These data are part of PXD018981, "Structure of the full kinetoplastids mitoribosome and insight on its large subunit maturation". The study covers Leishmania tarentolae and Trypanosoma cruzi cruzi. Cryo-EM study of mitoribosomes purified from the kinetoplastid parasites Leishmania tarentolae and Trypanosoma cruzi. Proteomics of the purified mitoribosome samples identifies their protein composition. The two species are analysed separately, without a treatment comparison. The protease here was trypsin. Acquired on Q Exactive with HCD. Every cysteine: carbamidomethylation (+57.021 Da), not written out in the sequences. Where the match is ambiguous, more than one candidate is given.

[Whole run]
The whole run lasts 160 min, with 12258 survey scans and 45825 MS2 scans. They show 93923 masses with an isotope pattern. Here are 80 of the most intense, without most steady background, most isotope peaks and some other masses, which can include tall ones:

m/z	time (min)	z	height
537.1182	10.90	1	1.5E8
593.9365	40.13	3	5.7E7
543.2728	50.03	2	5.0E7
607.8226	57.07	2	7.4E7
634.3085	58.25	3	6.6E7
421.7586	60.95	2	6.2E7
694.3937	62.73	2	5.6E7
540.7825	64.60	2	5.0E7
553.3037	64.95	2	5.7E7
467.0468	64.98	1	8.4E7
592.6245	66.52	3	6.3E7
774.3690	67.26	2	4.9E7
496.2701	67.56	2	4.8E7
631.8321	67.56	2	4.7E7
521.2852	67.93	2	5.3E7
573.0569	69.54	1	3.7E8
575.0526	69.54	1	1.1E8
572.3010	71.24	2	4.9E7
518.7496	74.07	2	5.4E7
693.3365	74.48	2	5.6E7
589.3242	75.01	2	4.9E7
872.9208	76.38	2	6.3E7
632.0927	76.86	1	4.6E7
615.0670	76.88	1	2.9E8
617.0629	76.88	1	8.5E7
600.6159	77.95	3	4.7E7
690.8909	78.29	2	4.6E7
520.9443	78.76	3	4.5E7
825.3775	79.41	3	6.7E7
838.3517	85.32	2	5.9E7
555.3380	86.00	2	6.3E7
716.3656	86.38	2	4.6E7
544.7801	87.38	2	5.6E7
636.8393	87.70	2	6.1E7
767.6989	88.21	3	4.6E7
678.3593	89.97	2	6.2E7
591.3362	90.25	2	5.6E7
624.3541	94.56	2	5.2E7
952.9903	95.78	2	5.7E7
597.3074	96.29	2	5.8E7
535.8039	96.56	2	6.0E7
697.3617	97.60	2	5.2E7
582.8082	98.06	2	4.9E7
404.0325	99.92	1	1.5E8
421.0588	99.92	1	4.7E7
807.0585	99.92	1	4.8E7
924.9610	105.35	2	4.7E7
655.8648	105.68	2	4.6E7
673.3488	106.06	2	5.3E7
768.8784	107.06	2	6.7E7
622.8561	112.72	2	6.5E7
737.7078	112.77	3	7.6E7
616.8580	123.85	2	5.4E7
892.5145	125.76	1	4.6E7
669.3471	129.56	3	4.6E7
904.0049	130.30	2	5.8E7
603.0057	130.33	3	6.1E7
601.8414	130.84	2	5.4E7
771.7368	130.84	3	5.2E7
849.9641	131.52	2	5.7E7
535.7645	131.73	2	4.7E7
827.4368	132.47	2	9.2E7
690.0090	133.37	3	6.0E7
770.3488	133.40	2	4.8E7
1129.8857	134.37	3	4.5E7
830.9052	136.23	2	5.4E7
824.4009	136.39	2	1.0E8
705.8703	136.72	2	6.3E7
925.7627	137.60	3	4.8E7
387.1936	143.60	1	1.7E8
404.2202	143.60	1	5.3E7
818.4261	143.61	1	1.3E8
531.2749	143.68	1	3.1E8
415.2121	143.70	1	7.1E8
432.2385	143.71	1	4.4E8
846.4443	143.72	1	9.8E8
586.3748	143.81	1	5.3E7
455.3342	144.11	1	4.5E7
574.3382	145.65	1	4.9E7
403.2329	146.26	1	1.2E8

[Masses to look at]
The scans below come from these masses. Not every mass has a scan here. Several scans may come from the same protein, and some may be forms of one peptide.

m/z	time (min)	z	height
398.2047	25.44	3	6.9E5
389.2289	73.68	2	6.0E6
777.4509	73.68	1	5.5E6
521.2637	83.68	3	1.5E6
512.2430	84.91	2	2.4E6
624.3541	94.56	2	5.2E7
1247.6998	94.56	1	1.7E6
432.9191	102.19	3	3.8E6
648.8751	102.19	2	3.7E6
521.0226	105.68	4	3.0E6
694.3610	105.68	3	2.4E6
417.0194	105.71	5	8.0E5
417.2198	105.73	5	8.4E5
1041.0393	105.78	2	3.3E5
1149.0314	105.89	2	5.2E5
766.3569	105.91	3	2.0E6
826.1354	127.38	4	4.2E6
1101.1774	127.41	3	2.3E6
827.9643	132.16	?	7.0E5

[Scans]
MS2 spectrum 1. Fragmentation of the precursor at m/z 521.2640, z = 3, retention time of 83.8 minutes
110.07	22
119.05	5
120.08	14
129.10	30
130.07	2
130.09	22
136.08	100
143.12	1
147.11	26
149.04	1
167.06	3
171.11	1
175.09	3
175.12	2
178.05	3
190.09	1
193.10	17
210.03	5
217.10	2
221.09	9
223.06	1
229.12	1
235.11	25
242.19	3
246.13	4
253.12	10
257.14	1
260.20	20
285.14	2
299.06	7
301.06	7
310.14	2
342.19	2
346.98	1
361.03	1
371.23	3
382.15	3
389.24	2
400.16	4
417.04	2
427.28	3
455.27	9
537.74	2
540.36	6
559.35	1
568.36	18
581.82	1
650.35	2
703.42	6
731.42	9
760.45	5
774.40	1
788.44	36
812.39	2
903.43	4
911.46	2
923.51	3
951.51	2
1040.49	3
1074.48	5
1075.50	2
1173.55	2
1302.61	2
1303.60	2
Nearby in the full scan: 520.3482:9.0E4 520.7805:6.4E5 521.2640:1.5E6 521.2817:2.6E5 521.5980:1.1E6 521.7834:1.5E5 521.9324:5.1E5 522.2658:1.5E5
Candidate peptides: {"DFHNDRAFAVELK": 0.99}
Peak identities:
y1-H2O 129.10
y1 147.11
a2 235.11
H immonium 110.07
y1-NH3 130.09
y2 260.20
F immonium 120.08
b9 1074.48
b3 400.16
b3-H2O 382.15
y2-H2O 242.19
y3-H2O 371.23
b9++ 537.74
b10 1173.55
y11++ 650.35
y3 389.24
b11 iso1 1303.60
b11 1302.61
y5 559.35
y10++ 581.82

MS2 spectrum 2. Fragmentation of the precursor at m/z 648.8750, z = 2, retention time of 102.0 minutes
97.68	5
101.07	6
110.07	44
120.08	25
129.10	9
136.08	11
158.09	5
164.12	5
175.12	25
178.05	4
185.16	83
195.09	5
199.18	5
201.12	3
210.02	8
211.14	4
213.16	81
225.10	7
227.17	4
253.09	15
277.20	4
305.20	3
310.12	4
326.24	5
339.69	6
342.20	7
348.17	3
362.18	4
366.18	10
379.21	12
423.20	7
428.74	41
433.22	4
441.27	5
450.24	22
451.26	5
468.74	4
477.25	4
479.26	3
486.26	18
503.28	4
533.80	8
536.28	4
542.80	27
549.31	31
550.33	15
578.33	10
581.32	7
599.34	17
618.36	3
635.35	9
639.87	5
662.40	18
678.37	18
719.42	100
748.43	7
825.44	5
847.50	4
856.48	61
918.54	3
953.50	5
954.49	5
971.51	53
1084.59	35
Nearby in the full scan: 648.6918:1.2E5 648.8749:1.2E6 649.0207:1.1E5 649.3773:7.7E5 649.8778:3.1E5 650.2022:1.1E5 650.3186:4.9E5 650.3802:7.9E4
Candidate peptides: {"VLLDHGLVAGFR": 0.99}
Peak identities:
y7 719.42
a2 185.16
b2 213.16
y8 856.48
y9 971.51
H immonium 110.07
y8++ 428.74
y10 1084.59
y5 549.31
y10++ 542.80
y1 175.12
F immonium 120.08
y4 450.24
y6 662.40
y9++ 486.26
y11++ 599.34
internal DH 253.09
a5 550.33
y3 379.21
b5 578.33
internal LDH 366.18
b6 635.35
y10-H2O++ 533.80
b7 748.43
internal DH-CO 225.10
internal LDHG 423.20
internal LLD 342.20
internal HG 195.09
y9-H2O iso1 954.49
y9-H2O 953.50
internal LL-CO 199.18
b4 441.27
y1-NH3 158.09
precursor-H2O++ 639.87
b3 326.24
y3-NH3 362.18
internal LL 227.17
y9-H2O++ 477.25
internal DHG 310.12
y4-NH3 433.22
b8 847.50
b9 918.54
internal LLDH 479.26
Likely also present: YNKLVYPLQFPPATHR, charge 3, m/z 648.69; its peaks: y5 581.32, b5 618.36, y6 678.37, y7 825.44

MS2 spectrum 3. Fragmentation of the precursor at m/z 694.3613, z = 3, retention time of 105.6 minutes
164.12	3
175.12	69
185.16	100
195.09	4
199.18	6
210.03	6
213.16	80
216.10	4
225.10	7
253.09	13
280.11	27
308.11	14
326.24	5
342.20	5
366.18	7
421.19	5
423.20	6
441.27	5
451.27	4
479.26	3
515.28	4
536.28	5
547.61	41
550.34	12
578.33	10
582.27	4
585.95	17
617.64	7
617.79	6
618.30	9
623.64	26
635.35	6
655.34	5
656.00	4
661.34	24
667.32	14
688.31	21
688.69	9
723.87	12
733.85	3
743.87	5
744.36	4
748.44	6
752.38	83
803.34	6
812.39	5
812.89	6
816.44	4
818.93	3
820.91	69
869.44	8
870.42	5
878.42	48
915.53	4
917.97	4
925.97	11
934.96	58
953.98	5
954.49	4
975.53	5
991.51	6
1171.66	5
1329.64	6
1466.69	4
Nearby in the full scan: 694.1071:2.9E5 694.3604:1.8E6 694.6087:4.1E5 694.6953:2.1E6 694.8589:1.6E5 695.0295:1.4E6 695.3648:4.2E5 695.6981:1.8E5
Relative to scan 2, this peptide measures about 784.33 Da heavier. The peaks in common include scan 2's b2, b3, b4, b5, b6, b7 and y1. Shifted by that mass, divided by the ion's charge: that scan's y8++ to 820.91 (y14++ here), y9++ to 878.42 (y15++ here), y10++ to 934.96 (y16++ here).
Candidate peptides: {"VLLDHGLVAGFRDFHNDR": 0.99}
Peak identities:
a2 185.16
y13++ 752.38
b2 213.16
y14++ 820.91
y1 175.12
y16++ 934.96
y15++ 878.42
y16+++ 623.64
y17+++ 661.34
y5 688.31
y15+++ 585.95
y11++ 667.32
internal DH 253.09
y12++ 723.87
a5 550.34
b5 578.33
precursor-NH3+++ 688.69
internal LDH 366.18
internal DH-CO 225.10
internal LDHG 423.20
y10++ 617.79
b6 635.35
y14-NH3++ iso1 812.89
b7 748.44
y6 803.34
internal LLD 342.20
y14-NH3++ 812.39
b4 441.27
y13-NH3++ 743.87
b17++ 953.98
b3 326.24
internal HG 195.09
y9++ 582.27
internal LLDH 479.26

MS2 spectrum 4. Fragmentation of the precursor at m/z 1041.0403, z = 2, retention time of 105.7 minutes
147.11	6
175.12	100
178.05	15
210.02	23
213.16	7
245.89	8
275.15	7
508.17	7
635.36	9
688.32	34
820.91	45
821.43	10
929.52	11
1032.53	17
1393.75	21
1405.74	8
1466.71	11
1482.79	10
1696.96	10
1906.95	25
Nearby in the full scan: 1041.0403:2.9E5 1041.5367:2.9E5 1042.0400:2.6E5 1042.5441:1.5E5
Same neutral mass as scan 3, in a different charge state and at about the same time. Shared peaks include scan 3's b2, b6, y1, y5 and y14++.
Candidate peptides: {"VLLDHGLVAGFRDFHNDR": 0.90}
Peak identities:
y1 175.12
y14++ 820.91
y5 688.32
b17 1906.95
b13 1393.75
precursor-NH3++ 1032.53
b6 635.36
b2 213.16

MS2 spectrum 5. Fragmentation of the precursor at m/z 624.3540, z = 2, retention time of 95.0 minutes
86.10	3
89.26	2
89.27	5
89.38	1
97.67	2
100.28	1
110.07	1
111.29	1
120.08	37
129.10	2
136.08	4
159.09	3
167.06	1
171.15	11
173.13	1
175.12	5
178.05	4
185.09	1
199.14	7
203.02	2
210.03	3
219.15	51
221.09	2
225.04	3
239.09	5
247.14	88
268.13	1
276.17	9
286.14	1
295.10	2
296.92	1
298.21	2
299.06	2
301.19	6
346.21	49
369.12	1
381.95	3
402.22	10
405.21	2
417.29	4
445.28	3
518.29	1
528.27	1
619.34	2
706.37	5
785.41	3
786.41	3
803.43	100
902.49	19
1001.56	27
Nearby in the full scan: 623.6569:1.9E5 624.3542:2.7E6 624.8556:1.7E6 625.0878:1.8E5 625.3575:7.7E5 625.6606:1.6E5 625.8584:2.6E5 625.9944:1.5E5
Candidate peptides: {"FVVVPSTIETR": 0.99}
Peak identities:
y7 803.43
b2 247.14
a2 219.15
b3 346.21
F immonium 120.08
y9 1001.56
y8 902.49
internal VV-CO 171.15
y7++ 402.22
y2 276.17
internal VV 199.14
y1 175.12
y6 706.37
a4 417.29
b4 445.28
y7-H2O 785.41
L/I immonium 86.10
y7-NH3 786.41
y5 619.34
internal VVV 298.21
y3 405.21
internal PST 286.14
internal PST-H2O 268.13
internal PS 185.09
y4 518.29
internal PSTIE 528.27

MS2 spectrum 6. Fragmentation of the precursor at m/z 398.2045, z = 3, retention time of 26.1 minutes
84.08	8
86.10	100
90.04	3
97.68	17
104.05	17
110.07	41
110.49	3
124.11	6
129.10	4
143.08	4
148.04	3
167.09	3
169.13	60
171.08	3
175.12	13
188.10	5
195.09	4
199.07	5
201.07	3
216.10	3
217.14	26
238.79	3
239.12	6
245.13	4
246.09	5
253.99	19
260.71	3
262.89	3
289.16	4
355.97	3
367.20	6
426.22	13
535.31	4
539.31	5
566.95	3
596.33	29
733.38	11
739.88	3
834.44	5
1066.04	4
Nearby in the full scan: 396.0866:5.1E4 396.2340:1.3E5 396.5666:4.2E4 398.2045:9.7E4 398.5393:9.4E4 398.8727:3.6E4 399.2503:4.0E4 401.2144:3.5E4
Candidate peptides: {"LMNTHGIHNR": 0.99}
Peak identities:
L/I immonium 86.10
H immonium 110.07
y5 596.33
a2 217.14
M immonium 104.05
y1 175.12
y3 426.22
y6 733.38
y6++ 367.20
internal TH 239.12
internal NT-CO 188.10
y7 834.44
y4 539.31
internal MN 246.09
y2 289.16
b2 245.13
internal HG 195.09
internal NT 216.10
internal HG-CO 167.09

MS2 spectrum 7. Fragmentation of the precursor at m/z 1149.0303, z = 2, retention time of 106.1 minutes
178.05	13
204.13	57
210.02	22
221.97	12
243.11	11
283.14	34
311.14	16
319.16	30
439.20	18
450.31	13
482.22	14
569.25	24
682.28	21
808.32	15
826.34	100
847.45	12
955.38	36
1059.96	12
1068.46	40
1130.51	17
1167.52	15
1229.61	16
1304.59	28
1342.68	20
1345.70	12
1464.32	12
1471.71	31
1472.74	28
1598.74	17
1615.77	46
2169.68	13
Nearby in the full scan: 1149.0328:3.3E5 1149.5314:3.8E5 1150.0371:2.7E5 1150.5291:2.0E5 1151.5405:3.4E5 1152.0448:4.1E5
Candidate peptides: {"YFQNEPTLHVIEPCSYDGK": 0.99}
Peak identities:
y7 826.34
y2 204.13
y14 1615.77
y9 1068.46
y8 955.38
a2 283.14
b12 1471.71
y3 319.16
y11 1304.59
y5 569.25
b5 682.28
b11 1342.68
b3 439.20
b9 1130.51
y14-NH3 1598.74
b2 311.14
b10 1229.61
y10 1167.52
y7-H2O 808.32
y4 482.22
internal QN 243.11

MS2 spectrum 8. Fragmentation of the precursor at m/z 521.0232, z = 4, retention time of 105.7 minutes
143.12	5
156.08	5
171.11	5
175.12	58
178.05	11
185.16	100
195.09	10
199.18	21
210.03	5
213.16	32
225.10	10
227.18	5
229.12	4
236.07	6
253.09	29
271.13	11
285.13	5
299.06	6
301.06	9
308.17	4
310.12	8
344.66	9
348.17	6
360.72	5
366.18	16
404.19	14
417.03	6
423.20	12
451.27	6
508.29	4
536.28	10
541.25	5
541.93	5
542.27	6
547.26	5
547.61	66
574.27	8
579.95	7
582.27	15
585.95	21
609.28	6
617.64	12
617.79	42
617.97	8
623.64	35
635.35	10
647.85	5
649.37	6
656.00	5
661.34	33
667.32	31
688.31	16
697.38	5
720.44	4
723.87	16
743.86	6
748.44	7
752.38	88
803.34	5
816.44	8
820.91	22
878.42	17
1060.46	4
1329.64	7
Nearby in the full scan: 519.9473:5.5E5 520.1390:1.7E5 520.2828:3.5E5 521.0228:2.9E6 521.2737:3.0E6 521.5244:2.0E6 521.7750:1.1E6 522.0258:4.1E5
The same neutral mass as scan 3, at another charge and at about the same time. Shared peaks include scan 3's y11++, y12++, y13++, y14++, y15++, y15+++, y16+++ and y17+++.
Candidate peptides: {"VLLDHGLVAGFRDFHNDR": 0.99}
Peak identities:
a2 185.16
y13++ 752.38
y14+++ 547.61
y1 175.12
y10++ 617.79
y16+++ 623.64
y17+++ 661.34
b2 213.16
y11++ 667.32
internal DH 253.09
y14++ 820.91
y15+++ 585.95
internal LL-CO 199.18
y15++ 878.42
internal LDH 366.18
y12++ 723.87
y5 688.31
y9++ 582.27
y3 404.19
internal LDHG 423.20
y4++ 271.13
internal DH-CO 225.10
b6 635.35
internal HG 195.09
y5++ 344.66
internal DHG 310.12
b7 748.44
y13-NH3++ 743.86
y10-NH3++ 609.28
b13++ 697.38
internal FH 285.13
internal GL-CO 143.12
internal LL 227.18
y4 541.25
internal GL 171.11
y6 803.34
internal LD 229.12
internal HGL 308.17
a7 720.44

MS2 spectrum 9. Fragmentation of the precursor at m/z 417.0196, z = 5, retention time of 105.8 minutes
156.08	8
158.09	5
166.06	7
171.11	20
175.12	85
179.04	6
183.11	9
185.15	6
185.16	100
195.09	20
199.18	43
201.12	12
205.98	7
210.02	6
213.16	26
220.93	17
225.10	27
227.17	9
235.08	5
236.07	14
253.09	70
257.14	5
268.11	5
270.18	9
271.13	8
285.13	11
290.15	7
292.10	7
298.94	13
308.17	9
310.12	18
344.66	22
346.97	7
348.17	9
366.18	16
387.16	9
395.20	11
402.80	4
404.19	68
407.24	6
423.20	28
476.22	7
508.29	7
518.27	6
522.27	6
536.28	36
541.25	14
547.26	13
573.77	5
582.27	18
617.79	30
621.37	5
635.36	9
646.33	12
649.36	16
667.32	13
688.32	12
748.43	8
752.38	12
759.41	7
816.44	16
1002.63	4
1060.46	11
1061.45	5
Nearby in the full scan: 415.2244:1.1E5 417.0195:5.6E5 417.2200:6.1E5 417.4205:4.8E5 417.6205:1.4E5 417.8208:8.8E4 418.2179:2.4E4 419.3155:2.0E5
The same neutral mass as scan 3, in a different charge state and at about the same time. Recurring here: that scan's b6, b7, y1, y5, y9++, y10++, y11++ and y13++.
Candidate peptides: {"VLLDHGLVAGFRDFHNDR": 0.99}
Peak identities:
a2 185.16
y1 175.12
internal DH 253.09
y3 404.19
internal LL-CO 199.18
y10++ 617.79
internal LDHG 423.20
internal DH-CO 225.10
b2 213.16
y5++ 344.66
internal GL 171.11
internal HG 195.09
internal DHG 310.12
y9++ 582.27
internal LDH 366.18
y4 541.25
y11++ 667.32
y13++ 752.38
y5 688.32
internal FH 285.13
internal HGL 308.17
y3-NH3 387.16
internal LL 227.17
internal GLV 270.18
b6 635.36
y4++ 271.13
b7 748.43
internal GFRD 476.22
y2 290.15
internal HGLV 407.24
internal FH-CO 257.14
y1-NH3 158.09

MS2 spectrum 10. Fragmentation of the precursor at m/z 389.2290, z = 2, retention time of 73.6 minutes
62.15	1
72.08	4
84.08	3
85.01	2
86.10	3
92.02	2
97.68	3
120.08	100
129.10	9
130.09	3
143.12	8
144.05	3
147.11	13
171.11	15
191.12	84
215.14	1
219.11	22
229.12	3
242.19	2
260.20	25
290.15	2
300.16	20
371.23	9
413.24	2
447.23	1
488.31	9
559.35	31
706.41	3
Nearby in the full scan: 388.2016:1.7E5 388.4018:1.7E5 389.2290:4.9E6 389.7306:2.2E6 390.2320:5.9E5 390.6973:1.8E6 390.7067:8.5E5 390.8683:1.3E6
Relative to scan 1, the neutral mass is about 784.33 Da lighter. The peaks in common include scan 1's y1, y2 and y5. Moved by the same mass: that scan's b9 to 290.15 (b3 here).
Candidate peptides: {"AFAVELK": 0.99}
Peak identities:
F immonium 120.08
a2 191.12
y5 559.35
y2 260.20
b2 219.11
internal AVE 300.16
internal AV 171.11
y1 147.11
y3-H2O 371.23
y1-H2O 129.10
y4 488.31
internal AV-CO 143.12
V immonium 72.08
internal VE 229.12
K-NH3 immonium 84.08
y1-NH3 130.09
y6 706.41
L/I immonium 86.10
b3 290.15
y2-H2O 242.19
internal AVEL 413.24
internal FAVE 447.23

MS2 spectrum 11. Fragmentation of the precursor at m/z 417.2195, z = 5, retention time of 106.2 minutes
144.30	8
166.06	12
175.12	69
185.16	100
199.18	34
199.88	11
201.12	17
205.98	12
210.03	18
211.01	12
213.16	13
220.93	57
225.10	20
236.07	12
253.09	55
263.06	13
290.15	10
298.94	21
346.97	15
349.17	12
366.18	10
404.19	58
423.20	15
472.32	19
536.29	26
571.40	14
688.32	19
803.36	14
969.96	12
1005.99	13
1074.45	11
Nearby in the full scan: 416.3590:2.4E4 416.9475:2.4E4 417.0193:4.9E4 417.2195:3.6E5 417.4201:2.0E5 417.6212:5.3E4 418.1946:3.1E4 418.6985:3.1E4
Candidate peptides: {"VLLDHGLVAGFRDFHNDR isolated at M+1": 0.85}
Peak identities:
a2 185.16
y1 175.12
y3 404.19
y5 688.32
internal LDHG 423.20
y6 803.36
b2 213.16
internal LDH 366.18
y2 290.15

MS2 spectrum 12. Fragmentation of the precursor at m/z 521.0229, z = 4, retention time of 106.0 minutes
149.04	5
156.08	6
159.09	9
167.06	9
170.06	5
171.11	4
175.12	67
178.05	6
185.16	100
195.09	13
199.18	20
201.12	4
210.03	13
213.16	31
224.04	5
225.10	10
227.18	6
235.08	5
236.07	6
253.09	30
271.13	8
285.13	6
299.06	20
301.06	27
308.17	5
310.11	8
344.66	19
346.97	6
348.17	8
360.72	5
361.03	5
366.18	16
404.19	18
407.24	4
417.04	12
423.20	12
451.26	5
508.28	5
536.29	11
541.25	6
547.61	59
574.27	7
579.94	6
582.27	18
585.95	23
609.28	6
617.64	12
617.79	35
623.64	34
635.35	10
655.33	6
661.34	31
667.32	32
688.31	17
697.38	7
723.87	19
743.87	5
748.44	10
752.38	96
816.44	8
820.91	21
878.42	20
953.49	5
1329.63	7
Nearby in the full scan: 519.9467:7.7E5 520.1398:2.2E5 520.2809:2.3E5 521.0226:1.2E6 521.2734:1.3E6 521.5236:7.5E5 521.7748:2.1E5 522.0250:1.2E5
Same neutral mass as scan 3, at another charge and at about the same time. Recurring here: that scan's y11++, y12++, y13++, y14++, y15++, y15+++, y16+++ and y17+++.
Candidate peptides: {"VLLDHGLVAGFRDFHNDR": 0.99}
Peak identities:
a2 185.16
y13++ 752.38
y1 175.12
y14+++ 547.61
y10++ 617.79
y16+++ 623.64
y11++ 667.32
b2 213.16
y17+++ 661.34
internal DH 253.09
y15+++ 585.95
y14++ 820.91
y15++ 878.42
internal LL-CO 199.18
y12++ 723.87
y5++ 344.66
y3 404.19
y9++ 582.27
y5 688.31
internal LDH 366.18
internal HG 195.09
internal LDHG 423.20
internal DH-CO 225.10
b7 748.44
b6 635.35
internal DHG 310.11
y4++ 271.13
b13++ 697.38
y4 541.25
internal LL 227.18
y10-NH3++ 609.28
internal FH 285.13
internal HGL 308.17
y13-NH3++ 743.87
internal HGLV 407.24
internal GL 171.11

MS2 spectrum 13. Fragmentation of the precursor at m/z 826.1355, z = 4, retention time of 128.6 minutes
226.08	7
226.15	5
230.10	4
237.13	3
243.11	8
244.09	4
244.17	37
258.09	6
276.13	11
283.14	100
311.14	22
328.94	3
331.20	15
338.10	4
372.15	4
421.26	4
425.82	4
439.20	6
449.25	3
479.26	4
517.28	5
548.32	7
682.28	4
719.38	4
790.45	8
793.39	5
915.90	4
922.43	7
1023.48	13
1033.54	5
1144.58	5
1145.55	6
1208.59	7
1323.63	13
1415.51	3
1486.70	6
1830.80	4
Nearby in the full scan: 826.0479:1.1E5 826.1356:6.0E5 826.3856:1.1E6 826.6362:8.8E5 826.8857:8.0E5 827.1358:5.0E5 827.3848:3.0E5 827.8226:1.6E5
Relative to scan 7, the neutral mass is about 1004.47 Da heavier. Shared peaks include that scan's b2, b3 and b5. Shifted by that mass: scan 7's y2 to 1208.59 (y10 here), y3 to 1323.63 (y11 here), y7 to 1830.80 (y15 here).
Candidate peptides: {"YFQNEPTLHVIEPCSYDGKTEFEWSPK": 0.99}
Peak identities:
a2 283.14
y2 244.17
b2 311.14
y3 331.20
y8 1023.48
y11 1323.63
internal FQ 276.13
internal QN 243.11
internal PTLHV 548.32
y10 1208.59
internal NE-H2O 226.08
y7 922.43
internal PC 258.09
b3 439.20
y4 517.28
y2-H2O 226.15
y6 793.39
internal PC-CO 230.10
internal NE 244.09
y15++ 915.90
y15 1830.80
b5 682.28
internal HVIE 479.26
internal QNE 372.15
internal HV 237.13
internal PTLH 449.25

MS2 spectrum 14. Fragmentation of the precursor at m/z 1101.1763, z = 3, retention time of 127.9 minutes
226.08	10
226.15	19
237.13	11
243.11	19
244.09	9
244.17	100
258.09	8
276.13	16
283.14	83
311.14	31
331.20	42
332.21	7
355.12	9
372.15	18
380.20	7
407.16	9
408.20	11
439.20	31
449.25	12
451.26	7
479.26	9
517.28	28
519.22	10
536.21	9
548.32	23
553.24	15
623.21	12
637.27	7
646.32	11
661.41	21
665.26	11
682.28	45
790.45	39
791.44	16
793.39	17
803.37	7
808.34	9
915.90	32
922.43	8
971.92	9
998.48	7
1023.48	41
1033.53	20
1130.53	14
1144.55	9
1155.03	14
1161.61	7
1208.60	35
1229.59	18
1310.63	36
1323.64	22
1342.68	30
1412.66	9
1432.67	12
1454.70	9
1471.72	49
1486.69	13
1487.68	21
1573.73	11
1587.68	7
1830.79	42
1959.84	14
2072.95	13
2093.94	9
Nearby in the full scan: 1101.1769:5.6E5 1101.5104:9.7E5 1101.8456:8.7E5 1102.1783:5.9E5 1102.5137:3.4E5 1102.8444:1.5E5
Same neutral mass as scan 13, in a different charge state. The peaks in common include that scan's y3, y4, y6, y7, y8, y10, y15 and y15++.
Candidate peptides: {"YFQNEPTLHVIEPCSYDGKTEFEWSPK": 0.99}
Peak identities:
y2 244.17
a2 283.14
b12 1471.72
b5 682.28
y15 1830.79
y3 331.20
y8 1023.48
y22++ 1310.63
y10 1208.60
y15++ 915.90
b3 439.20
b2 311.14
b11 1342.68
y4 517.28
internal PTLHV 548.32
internal PTLHVI 661.41
y25-NH3++ 1487.68
y2-H2O 226.15
internal QN 243.11
internal QNE 372.15
b10 1229.59
y6 793.39
internal FQ 276.13
b4 553.24
b9 1130.53
y19++ 1155.03
y16 1959.84
y12 1486.69
internal PCSYD 623.21
internal PTLH 449.25
y13 1573.73
internal HV 237.13
b5-NH3 665.26
y5 646.32
internal NE-H2O 226.08
internal FQNE 519.22
internal HVIE 479.26
internal NE 244.09
b12-NH3 1454.70
b17 2093.94
b4-NH3 536.21
internal PC 258.09
y7 922.43
internal TLHV 451.26

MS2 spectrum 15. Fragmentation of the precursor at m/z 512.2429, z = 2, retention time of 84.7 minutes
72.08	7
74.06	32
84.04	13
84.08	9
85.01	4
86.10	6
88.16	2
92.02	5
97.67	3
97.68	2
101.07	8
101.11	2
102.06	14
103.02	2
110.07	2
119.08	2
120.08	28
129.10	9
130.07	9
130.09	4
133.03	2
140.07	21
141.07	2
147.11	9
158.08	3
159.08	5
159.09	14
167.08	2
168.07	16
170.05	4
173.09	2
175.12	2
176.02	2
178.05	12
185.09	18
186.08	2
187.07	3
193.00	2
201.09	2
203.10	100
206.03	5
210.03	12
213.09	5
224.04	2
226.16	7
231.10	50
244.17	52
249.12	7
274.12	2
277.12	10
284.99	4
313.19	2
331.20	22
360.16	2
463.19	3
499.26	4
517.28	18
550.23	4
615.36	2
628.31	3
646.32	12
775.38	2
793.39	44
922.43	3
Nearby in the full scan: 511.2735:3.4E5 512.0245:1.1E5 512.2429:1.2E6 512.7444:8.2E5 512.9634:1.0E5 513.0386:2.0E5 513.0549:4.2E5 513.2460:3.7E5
Against scan 14, this peptide measures about 2278.04 Da lighter. Recurring here: scan 14's y2, y3, y4, y5, y6 and y7.
Candidate peptides: {"TEFEWSPK": 0.99}
Peak identities:
a2 203.10
y2 244.17
b2 231.10
y6 793.39
a1 74.06
F immonium 120.08
y3 331.20
y4 517.28
internal SP 185.09
E immonium 102.06
W immonium 159.09
E-H2O immonium 84.04
y5 646.32
internal EF 277.12
y1 147.11
y1-H2O 129.10
K-NH3 immonium 84.08
y2-H2O 226.16
internal EF-CO 249.12
b2-H2O 213.09
y1-NH3 130.09
y4-H2O 499.26
internal FEWS 550.23
internal FEW 463.19
y5-H2O 628.31
y7 922.43
internal WS 274.12
internal SP-H2O 167.08
y6-H2O 775.38
K immonium 101.11
y3-H2O 313.19
b3-H2O 360.16

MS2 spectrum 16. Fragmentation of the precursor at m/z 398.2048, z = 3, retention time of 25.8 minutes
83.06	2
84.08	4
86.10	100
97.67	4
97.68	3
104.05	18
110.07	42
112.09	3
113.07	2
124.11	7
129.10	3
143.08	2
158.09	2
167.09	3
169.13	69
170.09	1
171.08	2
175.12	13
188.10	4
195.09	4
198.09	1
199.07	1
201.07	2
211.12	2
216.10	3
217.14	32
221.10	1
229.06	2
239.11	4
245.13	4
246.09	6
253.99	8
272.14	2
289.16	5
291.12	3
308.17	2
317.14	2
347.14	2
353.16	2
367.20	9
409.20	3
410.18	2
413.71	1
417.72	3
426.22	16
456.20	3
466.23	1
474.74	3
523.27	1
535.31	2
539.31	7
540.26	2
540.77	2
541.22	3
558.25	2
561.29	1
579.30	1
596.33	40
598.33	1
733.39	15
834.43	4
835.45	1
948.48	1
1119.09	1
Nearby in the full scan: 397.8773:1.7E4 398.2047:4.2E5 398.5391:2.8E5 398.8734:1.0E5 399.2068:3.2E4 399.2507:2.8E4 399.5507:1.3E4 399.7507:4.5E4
Same precursor as scan 6 and at about the same time. The peaks in common include that scan's y1, y2, y3, y4, y5, y6, y6++ and y7.
Candidate peptides: {"LMNTHGIHNR": 0.99}
Peak identities:
L/I immonium 86.10
H immonium 110.07
y5 596.33
a2 217.14
M immonium 104.05
y3 426.22
y6 733.39
y1 175.12
y6++ 367.20
y4 539.31
internal MN 246.09
y2 289.16
internal HG 195.09
internal NT-CO 188.10
b2 245.13
internal TH 239.11
y7 834.43
y7++ 417.72
R-NH3 immonium 112.09
y8++ 474.74
internal NT 216.10
y3-NH3 409.20
internal HG-CO 167.09
y2-NH3 272.14
internal TH-CO 211.12
internal NTHG 410.18
internal NTH 353.16
internal HGI 308.17
y9++ 540.26
internal MNT 347.14
y1-NH3 158.09
internal TH-H2O 221.10
internal NT-H2O 198.09
y8-NH3++ 466.23
y8 948.48
y5-NH3 579.30

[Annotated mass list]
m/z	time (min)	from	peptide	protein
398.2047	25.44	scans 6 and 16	LMNTHGIHNR	Ribosomal protein S8 (A0A640KDX6)
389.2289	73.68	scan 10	AFAVELK	Ribosomal protein S8 (A0A640KDX6)
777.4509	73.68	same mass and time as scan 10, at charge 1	AFAVELK	Ribosomal protein S8 (A0A640KDX6)
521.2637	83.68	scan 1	DFHNDRAFAVELK	Ribosomal protein S8 (A0A640KDX6)
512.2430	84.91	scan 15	TEFEWSPK	Ribosomal protein S8 (A0A640KDX6)
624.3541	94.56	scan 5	FVVVPSTIETR	Ribosomal protein S8 (A0A640KDX6)
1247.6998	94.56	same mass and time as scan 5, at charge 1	FVVVPSTIETR	Ribosomal protein S8 (A0A640KDX6)
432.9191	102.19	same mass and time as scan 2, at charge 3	VLLDHGLVAGFR	Ribosomal protein S8 (A0A640KDX6)
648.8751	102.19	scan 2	VLLDHGLVAGFR	Ribosomal protein S8 (A0A640KDX6)
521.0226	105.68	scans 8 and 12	VLLDHGLVAGFRDFHNDR	Ribosomal protein S8 (A0A640KDX6)
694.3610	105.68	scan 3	VLLDHGLVAGFRDFHNDR	Ribosomal protein S8 (A0A640KDX6)
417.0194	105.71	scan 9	VLLDHGLVAGFRDFHNDR	Ribosomal protein S8 (A0A640KDX6)
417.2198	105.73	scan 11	VLLDHGLVAGFRDFHNDR isolated at M+1	Ribosomal protein S8 (A0A640KDX6)
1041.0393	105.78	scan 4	VLLDHGLVAGFRDFHNDR	Ribosomal protein S8 (A0A640KDX6)
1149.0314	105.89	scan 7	YFQNEPTLHVIEPCSYDGK	Ribosomal protein S8 (A0A640KDX6)
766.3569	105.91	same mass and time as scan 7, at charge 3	YFQNEPTLHVIEPCSYDGK	Ribosomal protein S8 (A0A640KDX6)
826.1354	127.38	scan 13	YFQNEPTLHVIEPCSYDGKTEFEWSPK	Ribosomal protein S8 (A0A640KDX6)
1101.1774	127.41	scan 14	YFQNEPTLHVIEPCSYDGKTEFEWSPK	Ribosomal protein S8 (A0A640KDX6)
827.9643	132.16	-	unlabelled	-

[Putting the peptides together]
- Scans 1, 2, 3, 4, 5, 6, 7, 8, 9, 10, 11, 12, 13, 14, 15 and 16: 9 peptides of Ribosomal protein S8 (LtaPh_1808100, A0A640KDX6). These scans cover residues 192-202, 207-258 and 263-272 of its 305 residues.